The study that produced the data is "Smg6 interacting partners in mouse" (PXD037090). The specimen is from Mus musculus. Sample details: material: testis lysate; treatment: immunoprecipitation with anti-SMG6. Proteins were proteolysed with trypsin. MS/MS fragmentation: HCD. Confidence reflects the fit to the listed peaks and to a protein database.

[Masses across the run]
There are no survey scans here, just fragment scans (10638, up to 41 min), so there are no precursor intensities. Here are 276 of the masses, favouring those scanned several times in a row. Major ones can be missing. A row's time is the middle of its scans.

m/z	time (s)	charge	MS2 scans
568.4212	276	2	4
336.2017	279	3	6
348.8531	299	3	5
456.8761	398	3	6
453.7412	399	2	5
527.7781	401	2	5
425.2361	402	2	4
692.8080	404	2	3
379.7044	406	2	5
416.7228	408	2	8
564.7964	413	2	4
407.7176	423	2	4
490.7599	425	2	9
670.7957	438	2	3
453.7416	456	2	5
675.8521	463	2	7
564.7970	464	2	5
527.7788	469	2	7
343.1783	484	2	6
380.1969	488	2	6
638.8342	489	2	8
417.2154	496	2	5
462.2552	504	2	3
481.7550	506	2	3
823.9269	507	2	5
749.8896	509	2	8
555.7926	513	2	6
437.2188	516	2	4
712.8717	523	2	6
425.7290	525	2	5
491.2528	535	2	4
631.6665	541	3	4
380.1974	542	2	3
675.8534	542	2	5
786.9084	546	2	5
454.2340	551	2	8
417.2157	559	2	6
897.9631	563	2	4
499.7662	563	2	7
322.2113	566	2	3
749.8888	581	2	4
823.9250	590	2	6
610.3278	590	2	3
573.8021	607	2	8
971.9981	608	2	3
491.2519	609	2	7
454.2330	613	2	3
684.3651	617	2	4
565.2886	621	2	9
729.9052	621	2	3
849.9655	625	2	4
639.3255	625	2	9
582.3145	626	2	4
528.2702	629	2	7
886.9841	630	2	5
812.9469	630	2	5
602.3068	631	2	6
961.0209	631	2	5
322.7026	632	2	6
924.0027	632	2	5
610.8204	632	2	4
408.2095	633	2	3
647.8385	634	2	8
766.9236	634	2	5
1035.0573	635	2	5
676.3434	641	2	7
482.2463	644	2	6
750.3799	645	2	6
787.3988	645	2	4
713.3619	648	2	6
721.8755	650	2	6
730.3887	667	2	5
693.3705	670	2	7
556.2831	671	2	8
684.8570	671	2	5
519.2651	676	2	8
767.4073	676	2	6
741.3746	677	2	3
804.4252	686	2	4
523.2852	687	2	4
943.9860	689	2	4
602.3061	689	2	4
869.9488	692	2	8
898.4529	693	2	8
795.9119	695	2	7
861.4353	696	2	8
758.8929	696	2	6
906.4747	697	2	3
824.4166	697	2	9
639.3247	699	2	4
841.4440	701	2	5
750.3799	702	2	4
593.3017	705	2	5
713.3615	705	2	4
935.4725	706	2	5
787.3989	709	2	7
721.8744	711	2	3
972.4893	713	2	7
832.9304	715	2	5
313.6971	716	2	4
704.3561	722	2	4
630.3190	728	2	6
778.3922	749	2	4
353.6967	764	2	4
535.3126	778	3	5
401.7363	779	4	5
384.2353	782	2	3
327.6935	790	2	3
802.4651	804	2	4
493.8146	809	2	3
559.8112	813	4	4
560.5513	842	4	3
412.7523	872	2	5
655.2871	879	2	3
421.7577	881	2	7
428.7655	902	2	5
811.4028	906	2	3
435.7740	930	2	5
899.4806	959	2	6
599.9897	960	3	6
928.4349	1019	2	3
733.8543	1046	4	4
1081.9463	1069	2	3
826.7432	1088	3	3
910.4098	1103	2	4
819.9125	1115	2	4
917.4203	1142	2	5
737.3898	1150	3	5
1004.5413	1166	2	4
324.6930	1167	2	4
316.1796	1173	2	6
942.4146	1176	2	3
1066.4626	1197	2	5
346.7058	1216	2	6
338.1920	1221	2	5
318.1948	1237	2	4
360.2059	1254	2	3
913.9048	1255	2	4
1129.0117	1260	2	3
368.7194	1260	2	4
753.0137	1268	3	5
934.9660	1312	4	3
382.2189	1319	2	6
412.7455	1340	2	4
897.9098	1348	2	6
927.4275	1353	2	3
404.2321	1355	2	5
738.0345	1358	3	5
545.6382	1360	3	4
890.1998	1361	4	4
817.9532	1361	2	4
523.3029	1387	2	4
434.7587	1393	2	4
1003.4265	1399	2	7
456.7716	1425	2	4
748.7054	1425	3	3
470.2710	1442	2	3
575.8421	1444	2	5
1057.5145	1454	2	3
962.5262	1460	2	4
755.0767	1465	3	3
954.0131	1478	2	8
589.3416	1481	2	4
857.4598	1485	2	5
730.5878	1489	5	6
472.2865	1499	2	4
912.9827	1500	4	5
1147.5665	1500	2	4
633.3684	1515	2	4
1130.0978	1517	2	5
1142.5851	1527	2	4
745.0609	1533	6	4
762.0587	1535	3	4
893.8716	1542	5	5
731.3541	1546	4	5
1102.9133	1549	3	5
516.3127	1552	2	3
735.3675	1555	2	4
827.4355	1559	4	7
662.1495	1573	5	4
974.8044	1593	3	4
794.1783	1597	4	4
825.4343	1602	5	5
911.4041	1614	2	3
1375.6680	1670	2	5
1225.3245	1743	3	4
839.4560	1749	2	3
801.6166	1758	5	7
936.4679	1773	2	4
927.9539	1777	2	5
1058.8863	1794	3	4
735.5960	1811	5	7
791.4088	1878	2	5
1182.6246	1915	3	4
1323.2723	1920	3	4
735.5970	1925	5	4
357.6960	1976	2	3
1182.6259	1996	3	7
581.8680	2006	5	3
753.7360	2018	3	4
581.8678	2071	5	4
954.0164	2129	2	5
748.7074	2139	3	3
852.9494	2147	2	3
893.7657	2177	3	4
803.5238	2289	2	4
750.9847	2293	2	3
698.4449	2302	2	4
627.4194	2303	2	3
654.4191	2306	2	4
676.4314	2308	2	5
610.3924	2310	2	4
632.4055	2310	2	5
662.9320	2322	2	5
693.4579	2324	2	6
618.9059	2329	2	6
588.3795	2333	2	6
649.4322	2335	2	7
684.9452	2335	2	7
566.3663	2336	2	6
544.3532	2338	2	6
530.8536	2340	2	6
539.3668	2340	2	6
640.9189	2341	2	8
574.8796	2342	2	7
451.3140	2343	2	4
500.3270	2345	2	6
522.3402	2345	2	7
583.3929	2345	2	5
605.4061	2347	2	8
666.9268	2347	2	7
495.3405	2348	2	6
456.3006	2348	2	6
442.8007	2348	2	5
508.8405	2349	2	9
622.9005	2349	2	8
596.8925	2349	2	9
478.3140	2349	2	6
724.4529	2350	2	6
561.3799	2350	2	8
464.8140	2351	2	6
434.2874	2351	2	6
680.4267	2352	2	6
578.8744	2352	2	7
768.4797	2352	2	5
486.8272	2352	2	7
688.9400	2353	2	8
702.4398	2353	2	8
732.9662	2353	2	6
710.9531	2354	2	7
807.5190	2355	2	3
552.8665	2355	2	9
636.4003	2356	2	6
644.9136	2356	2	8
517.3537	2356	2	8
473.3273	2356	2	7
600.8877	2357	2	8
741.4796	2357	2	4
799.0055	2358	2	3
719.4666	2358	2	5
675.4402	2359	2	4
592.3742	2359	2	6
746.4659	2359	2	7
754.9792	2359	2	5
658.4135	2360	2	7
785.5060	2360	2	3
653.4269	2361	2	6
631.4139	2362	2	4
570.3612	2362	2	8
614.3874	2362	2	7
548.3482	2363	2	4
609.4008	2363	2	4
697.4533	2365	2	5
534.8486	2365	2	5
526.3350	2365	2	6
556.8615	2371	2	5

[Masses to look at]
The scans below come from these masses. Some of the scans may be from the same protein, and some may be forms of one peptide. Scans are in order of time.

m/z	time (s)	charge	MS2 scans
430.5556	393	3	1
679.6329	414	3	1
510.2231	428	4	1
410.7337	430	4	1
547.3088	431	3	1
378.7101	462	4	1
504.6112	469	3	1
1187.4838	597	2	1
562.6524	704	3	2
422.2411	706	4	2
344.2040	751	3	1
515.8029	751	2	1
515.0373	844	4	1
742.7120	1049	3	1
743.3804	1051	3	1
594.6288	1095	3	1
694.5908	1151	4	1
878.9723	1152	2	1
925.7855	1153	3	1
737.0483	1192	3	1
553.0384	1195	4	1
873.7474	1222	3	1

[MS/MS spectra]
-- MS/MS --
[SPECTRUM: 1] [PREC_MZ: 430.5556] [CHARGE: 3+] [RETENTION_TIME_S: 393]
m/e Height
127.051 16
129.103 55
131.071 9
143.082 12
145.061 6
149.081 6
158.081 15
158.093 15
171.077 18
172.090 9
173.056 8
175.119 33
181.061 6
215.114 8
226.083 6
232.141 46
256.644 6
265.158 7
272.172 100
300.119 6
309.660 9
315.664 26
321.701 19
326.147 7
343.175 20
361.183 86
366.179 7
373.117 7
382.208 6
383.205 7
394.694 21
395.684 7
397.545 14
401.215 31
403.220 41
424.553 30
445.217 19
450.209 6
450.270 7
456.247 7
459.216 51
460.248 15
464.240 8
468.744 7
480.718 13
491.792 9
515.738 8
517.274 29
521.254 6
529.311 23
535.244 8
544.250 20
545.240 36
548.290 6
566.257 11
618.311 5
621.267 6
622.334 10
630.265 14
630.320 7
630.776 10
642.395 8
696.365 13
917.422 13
Ranked matches:
#1 ENM[Oxidation]KELKEPR | near certain, 99%
From: Telomerase-binding protein EST1A (Smg6, P61406)
Fragment annotation: 175.119 [y1] | 272.172 [y2] | 401.215 [y3] | 529.311 [y4] | 265.158 [y4++] | 642.395 [y5] | 321.701 [y5++] | 450.270 [y7++] | 158.093 [y1-NH3] | 383.205 [y3-H2O] | 256.644 [y4-NH3++] | 226.083 [b2-H2O] | 373.117 [b3-H2O] | 424.553 [precursor-H2O+++]

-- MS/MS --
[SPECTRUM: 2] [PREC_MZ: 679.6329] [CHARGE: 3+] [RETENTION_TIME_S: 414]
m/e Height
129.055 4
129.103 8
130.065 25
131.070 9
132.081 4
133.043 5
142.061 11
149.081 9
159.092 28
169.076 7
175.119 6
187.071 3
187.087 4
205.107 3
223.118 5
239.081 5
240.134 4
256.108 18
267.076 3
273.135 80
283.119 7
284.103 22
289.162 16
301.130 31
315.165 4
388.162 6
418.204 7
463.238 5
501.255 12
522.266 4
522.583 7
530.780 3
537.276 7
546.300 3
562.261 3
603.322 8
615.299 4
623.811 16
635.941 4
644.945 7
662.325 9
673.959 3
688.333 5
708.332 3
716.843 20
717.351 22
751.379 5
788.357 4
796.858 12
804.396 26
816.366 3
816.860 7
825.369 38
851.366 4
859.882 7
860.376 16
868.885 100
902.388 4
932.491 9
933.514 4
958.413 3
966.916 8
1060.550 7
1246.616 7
Ranked matches:
#1 NWSGC[Carbamidomethyl]GEGEQKSNGKENR | near certain, 99%
From: Telomerase-binding protein EST1A (Smg6, P61406)
Fragment annotation: 175.119 [y1] | 289.162 [y2] | 418.204 [y3] | 546.300 [y4] | 603.322 [y5] | 804.396 [y7] | 932.491 [y8] | 1060.550 [y9] | 530.780 [y9++] | 1246.616 [y11] | 623.811 [y11++] | 688.333 [y12++] | 716.843 [y13++] | 796.858 [y14++] | 825.369 [y15++] | 868.885 [y16++] | 301.130 [b2] | 388.162 [b3] | 522.266 [y9-NH3++] | 615.299 [y11-NH3++] | 708.332 [y13-NH3++] | 816.366 [y15-H2O++] | 816.860 [y15-NH3++] | 859.882 [y16-H2O++] | 860.376 [y16-NH3++] | 283.119 [b2-H2O] | 284.103 [b2-NH3] | 273.135 [a2] | 673.959 [precursor-NH3+++] | 187.071 [internal GE] | 315.165 [internal GKE] | 133.043 [imm(C(cam))] | 159.092 [imm(W)]

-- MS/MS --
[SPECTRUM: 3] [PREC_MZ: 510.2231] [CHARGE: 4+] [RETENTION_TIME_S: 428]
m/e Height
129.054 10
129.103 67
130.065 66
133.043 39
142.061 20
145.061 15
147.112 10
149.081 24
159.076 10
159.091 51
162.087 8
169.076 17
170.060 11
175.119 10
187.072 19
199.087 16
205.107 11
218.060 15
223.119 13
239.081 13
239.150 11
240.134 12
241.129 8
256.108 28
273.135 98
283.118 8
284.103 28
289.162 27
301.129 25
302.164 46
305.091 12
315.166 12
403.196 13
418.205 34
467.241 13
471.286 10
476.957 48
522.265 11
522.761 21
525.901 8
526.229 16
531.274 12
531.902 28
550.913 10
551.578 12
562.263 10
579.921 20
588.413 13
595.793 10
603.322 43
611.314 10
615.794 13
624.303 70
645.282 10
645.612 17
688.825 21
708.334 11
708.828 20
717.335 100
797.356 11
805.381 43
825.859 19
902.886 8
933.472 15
Compared with scan 2, the neutral mass is about 0.99 Da heavier. The peaks in common include scan 2's b2, y1, y2, y3 and y5. Moved by the same mass, divided by the ion's charge: scan 2's y7 to 805.381, y8 to 933.472, y9++ to 531.274, y11++ to 624.303, y12++ to 688.825.
Ranked matches:
#1 NWSGC[Carbamidomethyl]GEGEQKSN[Deamidated]GKENR | near certain, 98%
From: Telomerase-binding protein EST1A (Smg6, P61406)
Fragment annotation: 175.119 [y1] | 289.162 [y2] | 418.205 [y3] | 603.322 [y5] | 302.164 [y5++] | 805.381 [y7] | 403.196 [y7++] | 933.472 [y8] | 467.241 [y8++] | 531.274 [y9++] | 595.793 [y10++] | 624.303 [y11++] | 688.825 [y12++] | 717.335 [y13++] | 797.356 [y14++] | 531.902 [y14+++] | 825.859 [y15++] | 550.913 [y15+++] | 579.921 [y16+++] | 301.129 [b2] | 522.265 [y9-H2O++] | 522.761 [y9-NH3++] | 615.794 [y11-NH3++] | 708.334 [y13-H2O++] | 708.828 [y13-NH3++] | 283.118 [b2-H2O] | 284.103 [b2-NH3] | 273.135 [a2] | 145.061 [internal SG] | 159.076 [internal GE-CO] | 187.072 [internal GE] | 218.060 [internal GC[Carbamidomethyl]] | 305.091 [internal SGC[Carbamidomethyl]] | 315.166 [internal GKE] | 133.043 [imm(C(cam))] | 159.091 [imm(W)]

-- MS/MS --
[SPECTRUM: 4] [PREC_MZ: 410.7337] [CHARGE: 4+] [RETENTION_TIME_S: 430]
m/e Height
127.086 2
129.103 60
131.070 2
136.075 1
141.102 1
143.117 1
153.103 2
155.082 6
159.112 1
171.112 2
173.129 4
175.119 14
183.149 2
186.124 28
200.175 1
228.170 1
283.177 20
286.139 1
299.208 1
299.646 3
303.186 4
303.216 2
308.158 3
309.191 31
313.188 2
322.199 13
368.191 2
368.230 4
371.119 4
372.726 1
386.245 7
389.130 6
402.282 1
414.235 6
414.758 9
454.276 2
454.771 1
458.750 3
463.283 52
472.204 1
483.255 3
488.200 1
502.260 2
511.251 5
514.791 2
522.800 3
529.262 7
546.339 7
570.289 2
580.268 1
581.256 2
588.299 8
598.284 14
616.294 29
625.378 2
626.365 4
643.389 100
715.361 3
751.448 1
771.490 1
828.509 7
Ranked matches:
#1 KVADDSVPGKPGSVKR | near certain, 99%
From: Telomerase-binding protein EST1A (Smg6, P61406)
Fragment annotation: 175.119 [y1] | 303.216 [y2] | 402.282 [y3] | 546.339 [y5] | 643.389 [y6] | 322.199 [y6++] | 771.490 [y7] | 386.245 [y7++] | 828.509 [y8] | 414.758 [y8++] | 463.283 [y9++] | 309.191 [y9+++] | 228.170 [b2] | 299.208 [b3] | 414.235 [b4] | 529.262 [b5] | 616.294 [b6] | 715.361 [b7] | 625.378 [y6-H2O] | 626.365 [y6-NH3] | 454.276 [y9-H2O++] | 454.771 [y9-NH3++] | 141.102 [b3-H2O++] | 511.251 [b5-H2O] | 598.284 [b6-H2O] | 299.646 [b6-H2O++] | 200.175 [a2] | 588.299 [a6] | 127.086 [internal PG-CO] | 143.117 [internal VA-CO] | 155.082 [internal PG] | 171.112 [internal VA] | 186.124 [internal GK] | 283.177 [internal PGK] | 286.139 [internal VAD] | 389.130 [internal ADDS]

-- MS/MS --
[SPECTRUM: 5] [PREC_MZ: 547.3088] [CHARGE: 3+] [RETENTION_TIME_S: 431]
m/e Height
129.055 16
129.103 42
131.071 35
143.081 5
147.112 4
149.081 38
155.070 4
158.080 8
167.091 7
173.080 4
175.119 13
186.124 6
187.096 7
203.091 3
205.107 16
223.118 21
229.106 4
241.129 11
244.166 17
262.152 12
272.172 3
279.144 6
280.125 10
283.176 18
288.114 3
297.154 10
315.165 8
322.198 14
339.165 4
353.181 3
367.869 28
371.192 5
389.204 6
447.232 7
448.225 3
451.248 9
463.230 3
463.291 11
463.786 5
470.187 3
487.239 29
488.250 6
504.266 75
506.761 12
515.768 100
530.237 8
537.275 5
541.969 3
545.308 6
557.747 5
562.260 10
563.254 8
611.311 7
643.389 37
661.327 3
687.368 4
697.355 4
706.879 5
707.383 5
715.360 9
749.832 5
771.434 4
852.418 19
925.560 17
Same neutral mass as scan 4, at another charge and at about the same time. Shared peaks include scan 4's b7, y1, y6 and y6++.
Ranked matches:
#1 KVADDSVPGKPGSVKR | very likely, 90%
From: Telomerase-binding protein EST1A (Smg6, P61406)
Fragment annotation: 175.119 [y1] | 643.389 [y6] | 322.198 [y6++] | 925.560 [y9] | 706.879 [y14++] | 715.360 [b7] | 697.355 [b7-H2O] | 852.418 [b9-NH3] | 611.311 [b13-NH3++] | 687.368 [a7] | 707.383 [y14++ M+1]

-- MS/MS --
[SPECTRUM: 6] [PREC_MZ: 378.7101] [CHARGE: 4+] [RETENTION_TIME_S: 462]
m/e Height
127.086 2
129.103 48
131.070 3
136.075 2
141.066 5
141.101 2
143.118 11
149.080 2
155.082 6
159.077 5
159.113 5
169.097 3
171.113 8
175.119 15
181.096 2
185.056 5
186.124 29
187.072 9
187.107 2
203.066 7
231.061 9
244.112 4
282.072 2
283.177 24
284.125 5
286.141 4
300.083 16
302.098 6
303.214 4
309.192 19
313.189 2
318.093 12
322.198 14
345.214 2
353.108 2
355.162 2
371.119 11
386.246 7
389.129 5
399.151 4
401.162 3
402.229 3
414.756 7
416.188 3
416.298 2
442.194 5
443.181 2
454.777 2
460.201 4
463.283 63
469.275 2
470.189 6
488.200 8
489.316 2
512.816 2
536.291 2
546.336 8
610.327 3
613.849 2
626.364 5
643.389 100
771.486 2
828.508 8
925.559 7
Compared with scan 5, this peptide measures about 128.09 Da lighter. Recurring here: that scan's y1, y6, y6++ and y9.
Ranked matches:
#1 VADDSVPGKPGSVKR | near certain, 99%
From: Telomerase-binding protein EST1A (Smg6, P61406)
Fragment annotation: 175.119 [y1] | 303.214 [y2] | 489.316 [y4] | 546.336 [y5] | 643.389 [y6] | 322.198 [y6++] | 771.486 [y7] | 386.246 [y7++] | 828.508 [y8] | 414.756 [y8++] | 925.559 [y9] | 463.283 [y9++] | 309.192 [y9+++] | 512.816 [y10++] | 613.849 [y12++] | 171.113 [b2] | 286.141 [b3] | 401.162 [b4] | 488.200 [b5] | 626.364 [y6-NH3] | 313.189 [y6-H2O++] | 470.189 [b5-H2O] | 143.118 [a2] | 460.201 [a5] | 127.086 [internal PG-CO] | 155.082 [internal PG] | 159.077 [internal AD-CO] | 159.113 [internal SV-CO] | 169.097 [internal SV-H2O] | 185.056 [internal DS-H2O] | 186.124 [internal GK] | 187.072 [internal AD] | 187.107 [internal SV] | 203.066 [internal DS] | 231.061 [internal DD] | 283.177 [internal PGK] | 300.083 [internal DDS-H2O] | 302.098 [internal ADD] | 318.093 [internal DDS] | 389.129 [internal ADDS] | 469.275 [internal PGSVK]

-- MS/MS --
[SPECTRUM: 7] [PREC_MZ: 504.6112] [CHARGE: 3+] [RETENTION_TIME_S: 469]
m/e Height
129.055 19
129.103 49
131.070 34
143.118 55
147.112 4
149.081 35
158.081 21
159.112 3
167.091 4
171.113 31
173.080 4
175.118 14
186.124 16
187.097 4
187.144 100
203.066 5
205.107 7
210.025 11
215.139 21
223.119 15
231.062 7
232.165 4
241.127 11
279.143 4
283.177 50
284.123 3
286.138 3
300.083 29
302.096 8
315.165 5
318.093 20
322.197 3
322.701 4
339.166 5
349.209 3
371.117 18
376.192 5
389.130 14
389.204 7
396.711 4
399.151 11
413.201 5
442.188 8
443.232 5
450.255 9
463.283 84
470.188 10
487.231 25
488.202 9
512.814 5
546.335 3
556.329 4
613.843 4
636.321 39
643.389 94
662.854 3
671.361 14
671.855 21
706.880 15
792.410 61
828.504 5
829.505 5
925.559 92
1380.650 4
The same neutral mass as scan 6, in a different charge state and at about the same time. Shared peaks include that scan's y5, y6, y6++, y8, y9, y9++, y10++ and y12++.
Ranked matches:
#1 VADDSVPGKPGSVKR | near certain, 99%
From: Telomerase-binding protein EST1A (Smg6, P61406)
Fragment annotation: 175.118 [y1] | 546.335 [y5] | 643.389 [y6] | 322.197 [y6++] | 828.504 [y8] | 925.559 [y9] | 463.283 [y9++] | 512.814 [y10++] | 556.329 [y11++] | 613.843 [y12++] | 671.361 [y13++] | 706.880 [y14++] | 171.113 [b2] | 286.138 [b3] | 488.202 [b5] | 662.854 [y13-NH3++] | 470.188 [b5-H2O] | 143.118 [a2] | 283.177 [internal PGK] | 300.083 [internal DDS-H2O] | 302.096 [internal ADD] | 318.093 [internal DDS] | 389.130 [internal ADDS]

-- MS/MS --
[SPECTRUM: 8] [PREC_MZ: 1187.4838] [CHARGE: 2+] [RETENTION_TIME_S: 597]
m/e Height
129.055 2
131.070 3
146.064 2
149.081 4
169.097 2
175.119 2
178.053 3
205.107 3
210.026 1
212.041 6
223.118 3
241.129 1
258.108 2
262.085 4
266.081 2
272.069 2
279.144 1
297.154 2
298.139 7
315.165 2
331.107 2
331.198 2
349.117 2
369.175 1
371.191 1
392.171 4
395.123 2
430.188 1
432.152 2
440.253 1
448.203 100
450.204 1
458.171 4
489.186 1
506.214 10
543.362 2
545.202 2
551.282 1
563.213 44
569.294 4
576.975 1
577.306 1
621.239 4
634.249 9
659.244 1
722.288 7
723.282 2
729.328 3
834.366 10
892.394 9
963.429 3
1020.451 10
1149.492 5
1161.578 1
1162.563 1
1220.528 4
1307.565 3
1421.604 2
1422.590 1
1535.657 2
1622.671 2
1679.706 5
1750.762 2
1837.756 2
Ranked matches:
#1 TC[Carbamidomethyl]STSSAGSNNSAEGAGLTDNGC[Carbamidomethyl]R | near certain, 99%
From: Telomerase-binding protein EST1A (Smg6, P61406)
Fragment annotation: 175.119 [y1] | 392.171 [y3] | 506.214 [y4] | 621.239 [y5] | 722.288 [y6] | 892.394 [y8] | 963.429 [y9] | 1020.451 [y10] | 1149.492 [y11] | 1220.528 [y12] | 1307.565 [y13] | 1421.604 [y14] | 1535.657 [y15] | 1622.671 [y16] | 1679.706 [y17] | 1837.756 [y19] | 262.085 [b2] | 349.117 [b3] | 489.186 [y4-NH3] | 331.107 [b3-H2O] | 432.152 [b4-H2O] | 258.108 [internal AEG]

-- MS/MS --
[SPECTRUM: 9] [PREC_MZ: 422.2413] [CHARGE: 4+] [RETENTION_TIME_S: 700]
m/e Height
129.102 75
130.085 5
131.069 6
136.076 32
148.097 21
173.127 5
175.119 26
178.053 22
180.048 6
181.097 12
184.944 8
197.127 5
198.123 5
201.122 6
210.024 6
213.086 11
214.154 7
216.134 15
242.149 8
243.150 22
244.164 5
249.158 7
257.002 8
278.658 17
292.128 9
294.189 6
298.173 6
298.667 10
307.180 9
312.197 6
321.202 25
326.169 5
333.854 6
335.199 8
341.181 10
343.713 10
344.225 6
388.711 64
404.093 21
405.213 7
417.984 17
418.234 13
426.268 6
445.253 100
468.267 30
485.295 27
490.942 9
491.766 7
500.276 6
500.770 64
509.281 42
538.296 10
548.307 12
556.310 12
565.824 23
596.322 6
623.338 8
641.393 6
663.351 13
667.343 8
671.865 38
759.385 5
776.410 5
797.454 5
Ranked matches:
#1 SKKPDLQIYQPGRR | near certain, 99%
From: Telomerase-binding protein EST1A (Smg6, P61406)
Fragment annotation: 175.119 [y1] | 130.085 [y3+++] | 485.295 [y4] | 243.150 [y4++] | 307.180 [y5++] | 776.410 [y6] | 388.711 [y6++] | 445.253 [y7++] | 509.281 [y8++] | 565.824 [y9++] | 623.338 [y10++] | 671.865 [y11++] | 490.942 [y12+++] | 216.134 [b2] | 344.225 [b3] | 556.310 [b5] | 278.658 [b5++] | 335.199 [b6++] | 797.454 [b7] | 468.267 [y4-NH3] | 596.322 [y5-NH3] | 298.667 [y5-NH3++] | 759.385 [y6-NH3] | 500.770 [y8-NH3++] | 663.351 [y11-NH3++] | 198.123 [b2-H2O] | 538.296 [b5-H2O] | 417.984 [precursor-NH3++++] | 213.086 [internal PD] | 214.154 [internal LQ-CO] | 242.149 [internal LQ] | 292.128 [internal YQ] | 326.169 [internal PDL] | 341.181 [internal KPD] | 405.213 [internal QIY] | 136.076 [imm(Y)] | 418.234 [precursor-NH3++++ M+1]

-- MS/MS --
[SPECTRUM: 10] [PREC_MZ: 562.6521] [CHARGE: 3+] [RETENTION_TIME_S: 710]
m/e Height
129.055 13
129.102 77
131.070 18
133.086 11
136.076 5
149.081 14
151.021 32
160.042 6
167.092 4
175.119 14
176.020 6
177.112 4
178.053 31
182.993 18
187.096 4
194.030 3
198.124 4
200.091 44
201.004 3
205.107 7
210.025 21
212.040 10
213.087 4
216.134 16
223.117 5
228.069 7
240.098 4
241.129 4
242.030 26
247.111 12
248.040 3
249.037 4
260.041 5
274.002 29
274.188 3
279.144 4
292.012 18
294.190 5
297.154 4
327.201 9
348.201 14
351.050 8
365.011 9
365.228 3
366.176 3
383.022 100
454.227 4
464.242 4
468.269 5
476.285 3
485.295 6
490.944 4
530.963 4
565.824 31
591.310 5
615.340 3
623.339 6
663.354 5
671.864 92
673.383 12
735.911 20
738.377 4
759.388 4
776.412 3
Same neutral mass as scan 9, in a different charge state and at about the same time. Recurring here: that scan's b2, y1, y4, y6, y9++, y10++, y11++ and y12+++.
Ranked matches:
#1 SKKPDLQIYQPGRR | near certain, 99%
From: Telomerase-binding protein EST1A (Smg6, P61406)
Fragment annotation: 175.119 [y1] | 485.295 [y4] | 776.412 [y6] | 565.824 [y9++] | 623.339 [y10++] | 671.864 [y11++] | 735.911 [y12++] | 490.944 [y12+++] | 216.134 [b2] | 468.269 [y4-NH3] | 759.388 [y6-NH3] | 663.354 [y11-NH3++] | 198.124 [b2-H2O] | 327.201 [b3-NH3] | 454.227 [internal PDLQ] | 136.076 [imm(Y)]

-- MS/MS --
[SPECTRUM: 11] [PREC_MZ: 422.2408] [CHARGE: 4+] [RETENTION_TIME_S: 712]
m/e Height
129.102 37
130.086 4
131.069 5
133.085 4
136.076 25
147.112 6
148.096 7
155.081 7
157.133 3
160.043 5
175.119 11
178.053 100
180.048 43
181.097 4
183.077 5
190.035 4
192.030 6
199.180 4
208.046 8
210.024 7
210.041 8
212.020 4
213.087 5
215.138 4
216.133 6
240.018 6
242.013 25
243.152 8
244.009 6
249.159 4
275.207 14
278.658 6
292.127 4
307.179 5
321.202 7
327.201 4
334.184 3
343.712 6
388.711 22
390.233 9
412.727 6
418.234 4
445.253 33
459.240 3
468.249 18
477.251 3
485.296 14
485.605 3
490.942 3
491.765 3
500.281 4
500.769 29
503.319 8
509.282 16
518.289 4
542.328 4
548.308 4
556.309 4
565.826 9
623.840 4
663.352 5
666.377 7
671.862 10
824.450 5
The same neutral mass as scan 10, at another charge and at about the same time. Recurring here: scan 10's b2, y1, y4, y9++, y11++ and y12+++.
Ranked matches:
#1 SKKPDLQIYQPGRR | near certain, 99%
From: Telomerase-binding protein EST1A (Smg6, P61406)
Fragment annotation: 175.119 [y1] | 130.086 [y3+++] | 485.296 [y4] | 243.152 [y4++] | 307.179 [y5++] | 388.711 [y6++] | 445.253 [y7++] | 509.282 [y8++] | 565.826 [y9++] | 671.862 [y11++] | 490.942 [y12+++] | 216.133 [b2] | 556.309 [b5] | 278.658 [b5++] | 500.769 [y8-NH3++] | 663.352 [y11-NH3++] | 327.201 [b3-NH3] | 136.076 [imm(Y)]

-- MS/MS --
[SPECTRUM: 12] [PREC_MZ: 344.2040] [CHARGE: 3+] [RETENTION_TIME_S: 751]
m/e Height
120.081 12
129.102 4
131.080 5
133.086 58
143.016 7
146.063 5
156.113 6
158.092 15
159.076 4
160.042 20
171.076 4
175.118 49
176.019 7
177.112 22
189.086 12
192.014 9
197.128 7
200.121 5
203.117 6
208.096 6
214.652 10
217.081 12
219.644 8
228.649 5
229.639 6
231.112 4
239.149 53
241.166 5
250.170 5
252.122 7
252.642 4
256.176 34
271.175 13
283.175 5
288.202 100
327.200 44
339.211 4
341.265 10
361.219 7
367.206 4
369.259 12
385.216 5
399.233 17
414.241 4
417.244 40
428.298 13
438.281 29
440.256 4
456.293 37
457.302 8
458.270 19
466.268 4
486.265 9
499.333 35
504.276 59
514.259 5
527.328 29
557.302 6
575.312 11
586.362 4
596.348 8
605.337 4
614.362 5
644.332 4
Ranked matches:
#1 VRISASELR | near certain, 99%
From: Telomerase-binding protein EST1A (Smg6, P61406)
Fragment annotation: 175.118 [y1] | 288.202 [y2] | 417.244 [y3] | 504.276 [y4] | 252.642 [y4++] | 575.312 [y5] | 466.268 [y8++] | 256.176 [b2] | 369.259 [b3] | 456.293 [b4] | 228.649 [b4++] | 527.328 [b5] | 614.362 [b6] | 158.092 [y1-NH3] | 271.175 [y2-NH3] | 399.233 [y3-H2O] | 200.121 [y3-H2O++] | 486.265 [y4-H2O] | 557.302 [y5-H2O] | 644.332 [y6-H2O] | 239.149 [b2-NH3] | 120.081 [b2-NH3++] | 438.281 [b4-H2O] | 219.644 [b4-H2O++] | 596.348 [b6-H2O] | 341.265 [a3] | 428.298 [a4] | 499.333 [a5] | 586.362 [a6] | 131.080 [internal SA-CO] | 159.076 [internal SA] | 189.086 [internal SE-CO] | 217.081 [internal SE]

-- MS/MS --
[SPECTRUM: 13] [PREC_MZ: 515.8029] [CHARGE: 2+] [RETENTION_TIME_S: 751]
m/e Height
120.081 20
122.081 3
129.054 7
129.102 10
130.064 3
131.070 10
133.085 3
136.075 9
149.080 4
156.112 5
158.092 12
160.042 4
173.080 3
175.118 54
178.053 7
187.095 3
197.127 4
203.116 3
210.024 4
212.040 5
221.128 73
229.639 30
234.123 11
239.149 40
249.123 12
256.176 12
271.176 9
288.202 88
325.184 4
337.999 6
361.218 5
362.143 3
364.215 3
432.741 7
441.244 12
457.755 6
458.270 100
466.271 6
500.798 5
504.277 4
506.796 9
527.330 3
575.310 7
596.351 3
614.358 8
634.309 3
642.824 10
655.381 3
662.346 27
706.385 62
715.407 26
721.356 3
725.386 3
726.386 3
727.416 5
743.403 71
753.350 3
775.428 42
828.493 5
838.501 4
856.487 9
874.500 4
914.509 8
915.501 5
The same neutral mass as scan 12, at another charge and at about the same time. Shared peaks include that scan's b2, b5, b6, y1, y2, y4, y5 and y8++.
Ranked matches:
#1 VRISASELR | near certain, 99%
From: Telomerase-binding protein EST1A (Smg6, P61406)
Fragment annotation: 175.118 [y1] | 288.202 [y2] | 504.277 [y4] | 575.310 [y5] | 662.346 [y6] | 775.428 [y7] | 466.271 [y8++] | 256.176 [b2] | 527.330 [b5] | 614.358 [b6] | 743.403 [b7] | 856.487 [b8] | 158.092 [y1-NH3] | 271.176 [y2-NH3] | 914.509 [y8-NH3] | 457.755 [y8-NH3++] | 239.149 [b2-NH3] | 596.351 [b6-H2O] | 725.386 [b7-H2O] | 715.407 [a7] | 828.493 [a8] | 506.796 [precursor-H2O++]

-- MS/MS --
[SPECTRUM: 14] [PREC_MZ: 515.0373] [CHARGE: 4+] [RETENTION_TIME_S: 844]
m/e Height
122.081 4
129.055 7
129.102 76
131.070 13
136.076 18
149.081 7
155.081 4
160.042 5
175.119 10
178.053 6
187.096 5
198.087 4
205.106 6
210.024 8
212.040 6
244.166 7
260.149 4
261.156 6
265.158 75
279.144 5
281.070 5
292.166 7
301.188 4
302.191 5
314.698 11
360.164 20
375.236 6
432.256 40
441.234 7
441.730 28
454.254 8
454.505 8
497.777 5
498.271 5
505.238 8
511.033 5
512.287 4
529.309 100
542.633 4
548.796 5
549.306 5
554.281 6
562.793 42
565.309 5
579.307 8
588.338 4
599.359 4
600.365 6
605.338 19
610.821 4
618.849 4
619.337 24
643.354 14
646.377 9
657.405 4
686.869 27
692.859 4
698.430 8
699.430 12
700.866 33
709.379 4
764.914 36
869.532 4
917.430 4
Ranked matches:
#1 KDNRRPDLEIYKPGLSR | near certain, 99%
From: Telomerase-binding protein EST1A (Smg6, P61406)
Fragment annotation: 175.119 [y1] | 375.236 [y3] | 432.256 [y4] | 529.309 [y5] | 265.158 [y5++] | 657.405 [y6] | 588.338 [y10++] | 605.338 [y15+++] | 454.254 [y15++++] | 441.730 [b7++] | 498.271 [b8++] | 562.793 [b9++] | 619.337 [b10++] | 700.866 [b11++] | 764.914 [b12++] | 542.633 [b13+++] | 512.287 [y5-NH3] | 554.281 [b9-NH3++] | 610.821 [b10-NH3++] | 155.081 [internal PG] | 292.166 [internal YK] | 136.076 [imm(Y)] | 454.505 [y15++++ M+1]

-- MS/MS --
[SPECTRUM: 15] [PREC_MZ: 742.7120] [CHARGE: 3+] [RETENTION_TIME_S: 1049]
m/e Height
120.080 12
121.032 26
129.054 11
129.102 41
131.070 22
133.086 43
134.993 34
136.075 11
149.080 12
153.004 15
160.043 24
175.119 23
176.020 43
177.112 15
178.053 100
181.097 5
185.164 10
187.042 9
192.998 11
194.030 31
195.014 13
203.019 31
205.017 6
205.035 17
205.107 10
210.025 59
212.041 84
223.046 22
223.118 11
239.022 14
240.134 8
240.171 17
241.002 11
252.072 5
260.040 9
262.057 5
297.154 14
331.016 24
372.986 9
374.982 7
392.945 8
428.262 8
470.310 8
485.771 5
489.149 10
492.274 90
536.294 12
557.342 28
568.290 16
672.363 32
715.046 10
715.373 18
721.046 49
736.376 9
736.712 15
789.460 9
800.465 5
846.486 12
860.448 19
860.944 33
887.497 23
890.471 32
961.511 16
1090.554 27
Ranked matches:
#1 SALRVTFDAETM[Oxidation]SKDSPVVR picked at isotope +1 | near certain, 99%
From: Telomerase-binding protein EST1A (Smg6, P61406)
Fragment annotation: 175.119 [y1] | 470.310 [y4] | 557.342 [y5] | 672.363 [y6] | 800.465 [y7] | 887.497 [y8] | 568.290 [y10++] | 428.262 [b4] | 890.471 [b8] | 961.511 [b9] | 1090.554 [b10] | 536.294 [y10-CH4SO++] | 721.046 [precursor-CH4SO+++] | 736.376 [precursor-H2O+++] | 736.712 [precursor-NH3+++] | 120.080 [imm(F)]

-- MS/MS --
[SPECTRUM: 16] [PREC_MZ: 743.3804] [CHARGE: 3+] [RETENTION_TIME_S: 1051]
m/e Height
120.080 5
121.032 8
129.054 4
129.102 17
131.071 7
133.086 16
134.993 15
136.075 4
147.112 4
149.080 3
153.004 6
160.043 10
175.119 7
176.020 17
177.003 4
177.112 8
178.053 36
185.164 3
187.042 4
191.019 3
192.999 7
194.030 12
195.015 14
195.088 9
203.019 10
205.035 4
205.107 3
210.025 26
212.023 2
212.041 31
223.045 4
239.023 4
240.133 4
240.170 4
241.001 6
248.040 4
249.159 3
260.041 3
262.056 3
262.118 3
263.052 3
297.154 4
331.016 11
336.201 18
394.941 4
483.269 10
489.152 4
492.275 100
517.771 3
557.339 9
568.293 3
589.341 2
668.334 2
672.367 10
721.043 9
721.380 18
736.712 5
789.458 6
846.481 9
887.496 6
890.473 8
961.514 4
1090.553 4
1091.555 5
Ranked matches:
#1 SALRVTFDAETM[Oxidation]SKDSPVVR picked at isotope +3 | very likely, 90%
From: Telomerase-binding protein EST1A (Smg6, P61406)
Fragment annotation: 175.119 [y1] | 557.339 [y5] | 672.367 [y6] | 887.496 [y8] | 517.771 [y9++] | 568.293 [y10++] | 668.334 [y12++] | 890.473 [b8] | 961.514 [b9] | 1090.553 [b10] | 721.043 [precursor-CH4SO+++] | 120.080 [imm(F)] | 721.380 [precursor-CH4SO+++ M+1] | 1091.555 [b10 M+1]

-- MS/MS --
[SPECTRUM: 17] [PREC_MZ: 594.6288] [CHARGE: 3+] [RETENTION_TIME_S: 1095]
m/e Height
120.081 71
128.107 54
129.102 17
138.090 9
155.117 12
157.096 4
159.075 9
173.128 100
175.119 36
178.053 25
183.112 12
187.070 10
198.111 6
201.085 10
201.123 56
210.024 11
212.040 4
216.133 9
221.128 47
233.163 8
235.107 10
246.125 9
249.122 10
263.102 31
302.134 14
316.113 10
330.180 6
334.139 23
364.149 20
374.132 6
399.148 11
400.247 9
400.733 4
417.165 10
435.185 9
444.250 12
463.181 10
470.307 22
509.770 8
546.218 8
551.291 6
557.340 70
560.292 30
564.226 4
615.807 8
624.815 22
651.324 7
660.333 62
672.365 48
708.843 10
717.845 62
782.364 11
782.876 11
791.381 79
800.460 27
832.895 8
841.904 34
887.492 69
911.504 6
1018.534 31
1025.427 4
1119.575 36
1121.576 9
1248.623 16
Ranked matches:
#1 VTFDAETMSKDSPVVR | near certain, 99%
From: Telomerase-binding protein EST1A (Smg6, P61406)
Fragment annotation: 175.119 [y1] | 470.307 [y4] | 557.340 [y5] | 672.365 [y6] | 800.460 [y7] | 400.733 [y7++] | 887.492 [y8] | 444.250 [y8++] | 1018.534 [y9] | 509.770 [y9++] | 1119.575 [y10] | 560.292 [y10++] | 1248.623 [y11] | 624.815 [y11++] | 660.333 [y12++] | 717.845 [y13++] | 791.381 [y14++] | 841.904 [y15++] | 201.123 [b2] | 551.291 [y10-H2O++] | 615.807 [y11-H2O++] | 651.324 [y12-H2O++] | 708.843 [y13-H2O++] | 832.895 [y15-H2O++] | 183.112 [b2-H2O] | 330.180 [b3-H2O] | 173.128 [a2] | 159.075 [internal DA-CO] | 187.070 [internal DA] | 201.085 [internal AE] | 216.133 [internal SK] | 221.128 [internal TF-CO] | 235.107 [internal FD-CO] | 249.122 [internal TF] | 263.102 [internal FD] | 302.134 [internal AET] | 316.113 [internal DAE] | 334.139 [internal FDA] | 364.149 [internal TFD] | 435.185 [internal TFDA] | 463.181 [internal FDAE] | 120.081 [imm(F)]

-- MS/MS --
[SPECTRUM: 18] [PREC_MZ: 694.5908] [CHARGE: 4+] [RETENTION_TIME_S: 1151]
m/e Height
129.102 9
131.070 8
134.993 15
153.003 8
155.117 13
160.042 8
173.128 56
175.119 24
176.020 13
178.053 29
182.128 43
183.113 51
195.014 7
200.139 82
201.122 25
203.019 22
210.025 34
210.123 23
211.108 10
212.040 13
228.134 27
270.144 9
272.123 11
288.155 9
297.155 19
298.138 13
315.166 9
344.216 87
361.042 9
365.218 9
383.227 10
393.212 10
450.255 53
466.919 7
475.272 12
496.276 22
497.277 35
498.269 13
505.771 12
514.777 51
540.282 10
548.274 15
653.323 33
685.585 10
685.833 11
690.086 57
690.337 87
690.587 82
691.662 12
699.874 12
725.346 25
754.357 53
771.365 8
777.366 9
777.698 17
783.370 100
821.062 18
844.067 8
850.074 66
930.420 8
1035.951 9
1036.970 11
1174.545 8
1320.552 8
Ranked matches:
#1 QVSLSSTDSLDEDRVDEPDVLGSRR | near certain, 99%
From: Telomerase-binding protein EST1A (Smg6, P61406)
Fragment annotation: 175.119 [y1] | 475.272 [y4] | 344.216 [y6++] | 450.255 [y8++] | 514.777 [y9++] | 699.874 [y12++] | 466.919 [y12+++] | 548.274 [y14+++] | 653.323 [y17+++] | 691.662 [y18+++] | 725.346 [y19+++] | 754.357 [y20+++] | 1174.545 [y21++] | 783.370 [y21+++] | 821.062 [y22+++] | 850.074 [y23+++] | 228.134 [b2] | 315.166 [b3] | 393.212 [y7-NH3++] | 505.771 [y9-H2O++] | 210.123 [b2-H2O] | 211.108 [b2-NH3] | 297.155 [b3-H2O] | 298.138 [b3-NH3] | 1035.951 [b19-H2O++] | 200.139 [a2] | 690.086 [precursor-H2O++++] | 690.337 [precursor-NH3++++] | 173.128 [internal SL-CO] | 183.113 [internal SL-H2O] | 201.122 [internal SL] | 270.144 [internal SLS-H2O] | 288.155 [internal SLS] | 690.587 [precursor-NH3++++ M+1]

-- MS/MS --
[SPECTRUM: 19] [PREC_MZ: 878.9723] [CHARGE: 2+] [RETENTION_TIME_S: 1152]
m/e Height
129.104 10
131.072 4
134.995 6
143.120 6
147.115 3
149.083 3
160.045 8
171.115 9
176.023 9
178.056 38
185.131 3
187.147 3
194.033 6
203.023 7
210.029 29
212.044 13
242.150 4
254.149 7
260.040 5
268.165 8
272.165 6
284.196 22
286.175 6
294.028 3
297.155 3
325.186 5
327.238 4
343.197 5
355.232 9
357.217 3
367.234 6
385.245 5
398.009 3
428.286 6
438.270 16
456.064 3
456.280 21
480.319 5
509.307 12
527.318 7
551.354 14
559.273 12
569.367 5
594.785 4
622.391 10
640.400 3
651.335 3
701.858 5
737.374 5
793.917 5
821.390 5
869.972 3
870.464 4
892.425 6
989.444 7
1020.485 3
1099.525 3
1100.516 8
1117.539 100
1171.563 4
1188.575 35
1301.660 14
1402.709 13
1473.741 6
Ranked matches:
#1 GILATLAPQAGSRENMK | near certain, 99%
From: Telomerase-binding protein EST1A (Smg6, P61406)
Fragment annotation: 821.390 [y7] | 892.425 [y8] | 1020.485 [y9] | 1117.539 [y10] | 559.273 [y10++] | 1188.575 [y11] | 594.785 [y11++] | 1301.660 [y12] | 651.335 [y12++] | 1402.709 [y13] | 701.858 [y13++] | 1473.741 [y14] | 737.374 [y14++] | 793.917 [y15++] | 284.196 [b3] | 355.232 [b4] | 456.280 [b5] | 569.367 [b6] | 640.400 [b7] | 1099.525 [y10-H2O] | 1100.516 [y10-NH3] | 438.270 [b5-H2O] | 551.354 [b6-H2O] | 622.391 [b7-H2O] | 327.238 [a4] | 428.286 [a5] | 869.972 [precursor-H2O++] | 870.464 [precursor-NH3++] | 268.165 [internal LAT-H2O] | 286.175 [internal LAT] | 297.155 [internal APQ]

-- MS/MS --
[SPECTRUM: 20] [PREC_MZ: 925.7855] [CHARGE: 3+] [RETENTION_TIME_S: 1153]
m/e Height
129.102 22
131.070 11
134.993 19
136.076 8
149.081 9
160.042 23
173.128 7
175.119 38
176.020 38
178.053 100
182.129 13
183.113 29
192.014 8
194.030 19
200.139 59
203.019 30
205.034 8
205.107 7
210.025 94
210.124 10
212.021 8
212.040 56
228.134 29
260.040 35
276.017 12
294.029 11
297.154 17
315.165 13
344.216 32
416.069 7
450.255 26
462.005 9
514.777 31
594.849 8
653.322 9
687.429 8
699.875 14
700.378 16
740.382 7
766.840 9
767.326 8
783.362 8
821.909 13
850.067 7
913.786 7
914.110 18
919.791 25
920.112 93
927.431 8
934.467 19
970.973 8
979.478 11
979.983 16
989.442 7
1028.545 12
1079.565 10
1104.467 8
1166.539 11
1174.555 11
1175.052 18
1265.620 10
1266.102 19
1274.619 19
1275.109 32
The same neutral mass as scan 18, in a different charge state and at about the same time. Recurring here: that scan's b2, b3, y1, y6++, y8++, y9++, y12++ and y21++.
Ranked matches:
#1 QVSLSSTDSLDEDRVDEPDVLGSRR | very likely, 90%
From: Telomerase-binding protein EST1A (Smg6, P61406)
Fragment annotation: 175.119 [y1] | 687.429 [y6] | 344.216 [y6++] | 450.255 [y8++] | 1028.545 [y9] | 514.777 [y9++] | 699.875 [y12++] | 821.909 [y14++] | 979.478 [y17++] | 1174.555 [y21++] | 1274.619 [y23++] | 228.134 [b2] | 315.165 [b3] | 970.973 [y17-NH3++] | 1266.102 [y23-NH3++] | 210.124 [b2-H2O] | 297.154 [b3-H2O] | 200.139 [a2] | 920.112 [precursor-NH3+++] | 700.378 [y12++ M+1] | 979.983 [y17++ M+1] | 1175.052 [y21++ M+1]

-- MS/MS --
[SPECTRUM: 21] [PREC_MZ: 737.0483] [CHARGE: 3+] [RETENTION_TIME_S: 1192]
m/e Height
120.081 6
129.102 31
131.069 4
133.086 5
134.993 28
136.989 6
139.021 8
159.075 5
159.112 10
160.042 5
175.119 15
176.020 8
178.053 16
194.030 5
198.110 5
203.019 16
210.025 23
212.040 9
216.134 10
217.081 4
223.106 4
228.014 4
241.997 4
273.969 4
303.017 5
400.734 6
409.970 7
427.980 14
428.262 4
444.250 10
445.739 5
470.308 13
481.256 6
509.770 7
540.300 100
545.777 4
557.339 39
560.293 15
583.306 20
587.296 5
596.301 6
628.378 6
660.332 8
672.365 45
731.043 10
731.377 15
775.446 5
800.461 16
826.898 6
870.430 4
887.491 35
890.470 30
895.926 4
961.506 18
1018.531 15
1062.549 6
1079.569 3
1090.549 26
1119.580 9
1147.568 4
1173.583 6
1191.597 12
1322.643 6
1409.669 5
Against scan 17, this peptide measures about 427.26 Da heavier. Recurring here: that scan's y7++, y8, y8++, y9, y9++, y10, y10++ and y12++. Moved by the same mass: scan 17's b2 to 628.378 (b6 here).
Ranked matches:
#1 SALRVTFDAETMSKDSPVVR | near certain, 99%
From: Telomerase-binding protein EST1A (Smg6, P61406)
Fragment annotation: 175.119 [y1] | 470.308 [y4] | 557.339 [y5] | 672.365 [y6] | 800.461 [y7] | 400.734 [y7++] | 887.491 [y8] | 444.250 [y8++] | 1018.531 [y9] | 509.770 [y9++] | 1119.580 [y10] | 560.293 [y10++] | 660.332 [y12++] | 159.075 [b2] | 428.262 [b4] | 628.378 [b6] | 775.446 [b7] | 890.470 [b8] | 445.739 [b8++] | 961.506 [b9] | 481.256 [b9++] | 1090.549 [b10] | 545.777 [b10++] | 1191.597 [b11] | 596.301 [b11++] | 1322.643 [b12] | 1409.669 [b13] | 826.898 [b15++] | 1173.583 [b11-H2O] | 587.296 [b11-H2O++] | 1062.549 [a10] | 731.043 [precursor-H2O+++] | 731.377 [precursor-NH3+++] | 216.134 [internal SK] | 120.081 [imm(F)]

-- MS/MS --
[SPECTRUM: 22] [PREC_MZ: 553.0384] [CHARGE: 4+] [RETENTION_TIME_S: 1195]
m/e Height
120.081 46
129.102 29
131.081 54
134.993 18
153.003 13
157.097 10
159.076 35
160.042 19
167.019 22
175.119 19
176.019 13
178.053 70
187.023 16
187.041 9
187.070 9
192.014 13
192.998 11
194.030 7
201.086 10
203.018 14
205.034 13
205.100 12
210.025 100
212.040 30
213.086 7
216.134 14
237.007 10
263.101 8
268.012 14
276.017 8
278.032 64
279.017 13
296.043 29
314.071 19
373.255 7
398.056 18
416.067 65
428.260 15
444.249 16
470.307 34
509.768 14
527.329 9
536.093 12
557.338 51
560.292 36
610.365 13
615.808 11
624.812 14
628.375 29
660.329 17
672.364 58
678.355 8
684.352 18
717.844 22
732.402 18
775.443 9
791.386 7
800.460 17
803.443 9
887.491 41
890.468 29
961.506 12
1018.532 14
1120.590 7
Same neutral mass as scan 21, in a different charge state and at about the same time. The peaks in common include scan 21's y6, y7, y8, y8++, y9, y9++, y10++ and y12++.
Ranked matches:
#1 SALRVTFDAETMSKDSPVVR | near certain, 99%
From: Telomerase-binding protein EST1A (Smg6, P61406)
Fragment annotation: 175.119 [y1] | 373.255 [y3] | 470.307 [y4] | 557.338 [y5] | 672.364 [y6] | 800.460 [y7] | 887.491 [y8] | 444.249 [y8++] | 1018.532 [y9] | 509.768 [y9++] | 560.292 [y10++] | 624.812 [y11++] | 660.329 [y12++] | 717.844 [y13++] | 791.386 [y14++] | 684.352 [y18+++] | 159.076 [b2] | 428.260 [b4] | 527.329 [b5] | 628.375 [b6] | 775.443 [b7] | 890.468 [b8] | 961.506 [b9] | 615.808 [y11-H2O++] | 610.365 [b6-H2O] | 131.081 [a2] | 187.070 [internal DA] | 201.086 [internal AE] | 216.134 [internal SK] | 263.101 [internal FD] | 120.081 [imm(F)]

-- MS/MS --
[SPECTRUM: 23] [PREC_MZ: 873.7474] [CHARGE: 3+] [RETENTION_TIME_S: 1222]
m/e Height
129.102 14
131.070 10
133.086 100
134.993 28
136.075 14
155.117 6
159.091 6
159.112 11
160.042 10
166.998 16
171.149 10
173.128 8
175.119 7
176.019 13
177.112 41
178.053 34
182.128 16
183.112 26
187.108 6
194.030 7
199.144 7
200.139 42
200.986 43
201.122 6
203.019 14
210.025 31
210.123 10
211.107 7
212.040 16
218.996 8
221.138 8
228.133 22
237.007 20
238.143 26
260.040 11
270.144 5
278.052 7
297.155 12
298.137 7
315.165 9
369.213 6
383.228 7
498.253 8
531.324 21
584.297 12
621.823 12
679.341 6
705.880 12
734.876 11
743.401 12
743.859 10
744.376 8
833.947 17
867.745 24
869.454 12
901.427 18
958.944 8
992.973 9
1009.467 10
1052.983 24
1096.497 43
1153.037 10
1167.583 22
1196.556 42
Relative to scan 18, this peptide measures about 156.11 Da lighter. Recurring here: that scan's b2, b3 and y1. Moved by the same mass, divided by the ion's charge: scan 18's y12++ to 621.823 (y11++ here), y21++ to 1096.497 (y20++ here).
Ranked matches:
#1 QVSLSSTDSLDEDRVDEPDVLGSR | near certain, 99%
From: Telomerase-binding protein EST1A (Smg6, P61406)
Fragment annotation: 175.119 [y1] | 531.324 [y5] | 743.401 [y7] | 621.823 [y11++] | 679.341 [y12++] | 743.859 [y13++] | 901.427 [y16++] | 958.944 [y17++] | 1009.467 [y18++] | 1052.983 [y19++] | 1096.497 [y20++] | 1153.037 [y21++] | 1196.556 [y22++] | 228.133 [b2] | 315.165 [b3] | 210.123 [b2-H2O] | 211.107 [b2-NH3] | 297.155 [b3-H2O] | 298.137 [b3-NH3] | 498.253 [b5-NH3] | 584.297 [b6-H2O] | 200.139 [a2] | 867.745 [precursor-H2O+++]

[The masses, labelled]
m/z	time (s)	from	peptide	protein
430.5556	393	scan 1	ENM[Oxidation]KELKEPR	Smg6
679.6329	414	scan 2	NWSGC[Carbamidomethyl]GEGEQKSNGKENR	Smg6
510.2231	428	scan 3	NWSGC[Carbamidomethyl]GEGEQKSN[Deamidated]GKENR	Smg6
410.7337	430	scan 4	KVADDSVPGKPGSVKR	Smg6
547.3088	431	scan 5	KVADDSVPGKPGSVKR	Smg6
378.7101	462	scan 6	VADDSVPGKPGSVKR	Smg6
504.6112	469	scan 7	VADDSVPGKPGSVKR	Smg6
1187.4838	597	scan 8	TC[Carbamidomethyl]STSSAGSNNSAEGAGLTDNGC[Carbamidomethyl]R	Smg6
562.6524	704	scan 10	SKKPDLQIYQPGRR	Smg6
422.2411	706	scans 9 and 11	SKKPDLQIYQPGRR	Smg6
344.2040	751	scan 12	VRISASELR	Smg6
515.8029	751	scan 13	VRISASELR	Smg6
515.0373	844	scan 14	KDNRRPDLEIYKPGLSR	Smg6
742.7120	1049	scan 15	SALRVTFDAETM[Oxidation]SKDSPVVR picked at isotope +1	Smg6
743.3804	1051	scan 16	SALRVTFDAETM[Oxidation]SKDSPVVR picked at isotope +3	Smg6
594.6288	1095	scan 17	VTFDAETMSKDSPVVR	Smg6
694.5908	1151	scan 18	QVSLSSTDSLDEDRVDEPDVLGSRR	Smg6
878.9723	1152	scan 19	GILATLAPQAGSRENMK	Smg6
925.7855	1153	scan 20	QVSLSSTDSLDEDRVDEPDVLGSRR	Smg6
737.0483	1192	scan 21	SALRVTFDAETMSKDSPVVR	Smg6
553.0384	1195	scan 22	SALRVTFDAETMSKDSPVVR	Smg6
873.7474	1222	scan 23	QVSLSSTDSLDEDRVDEPDVLGSR	Smg6

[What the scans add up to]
- Scans 1, 2, 3, 4, 5, 6, 7, 8, 9, 10, 11, 12, 13, 14, 15, 16, 17, 18, 19, 20, 21, 22 and 23: 13 peptides of Telomerase-binding protein EST1A (Smg6, P61406). These scans cover residues 8-39, 42-58, 137-150, 227-242, 255-278, 294-318 and 329-366 of its 1418 residues.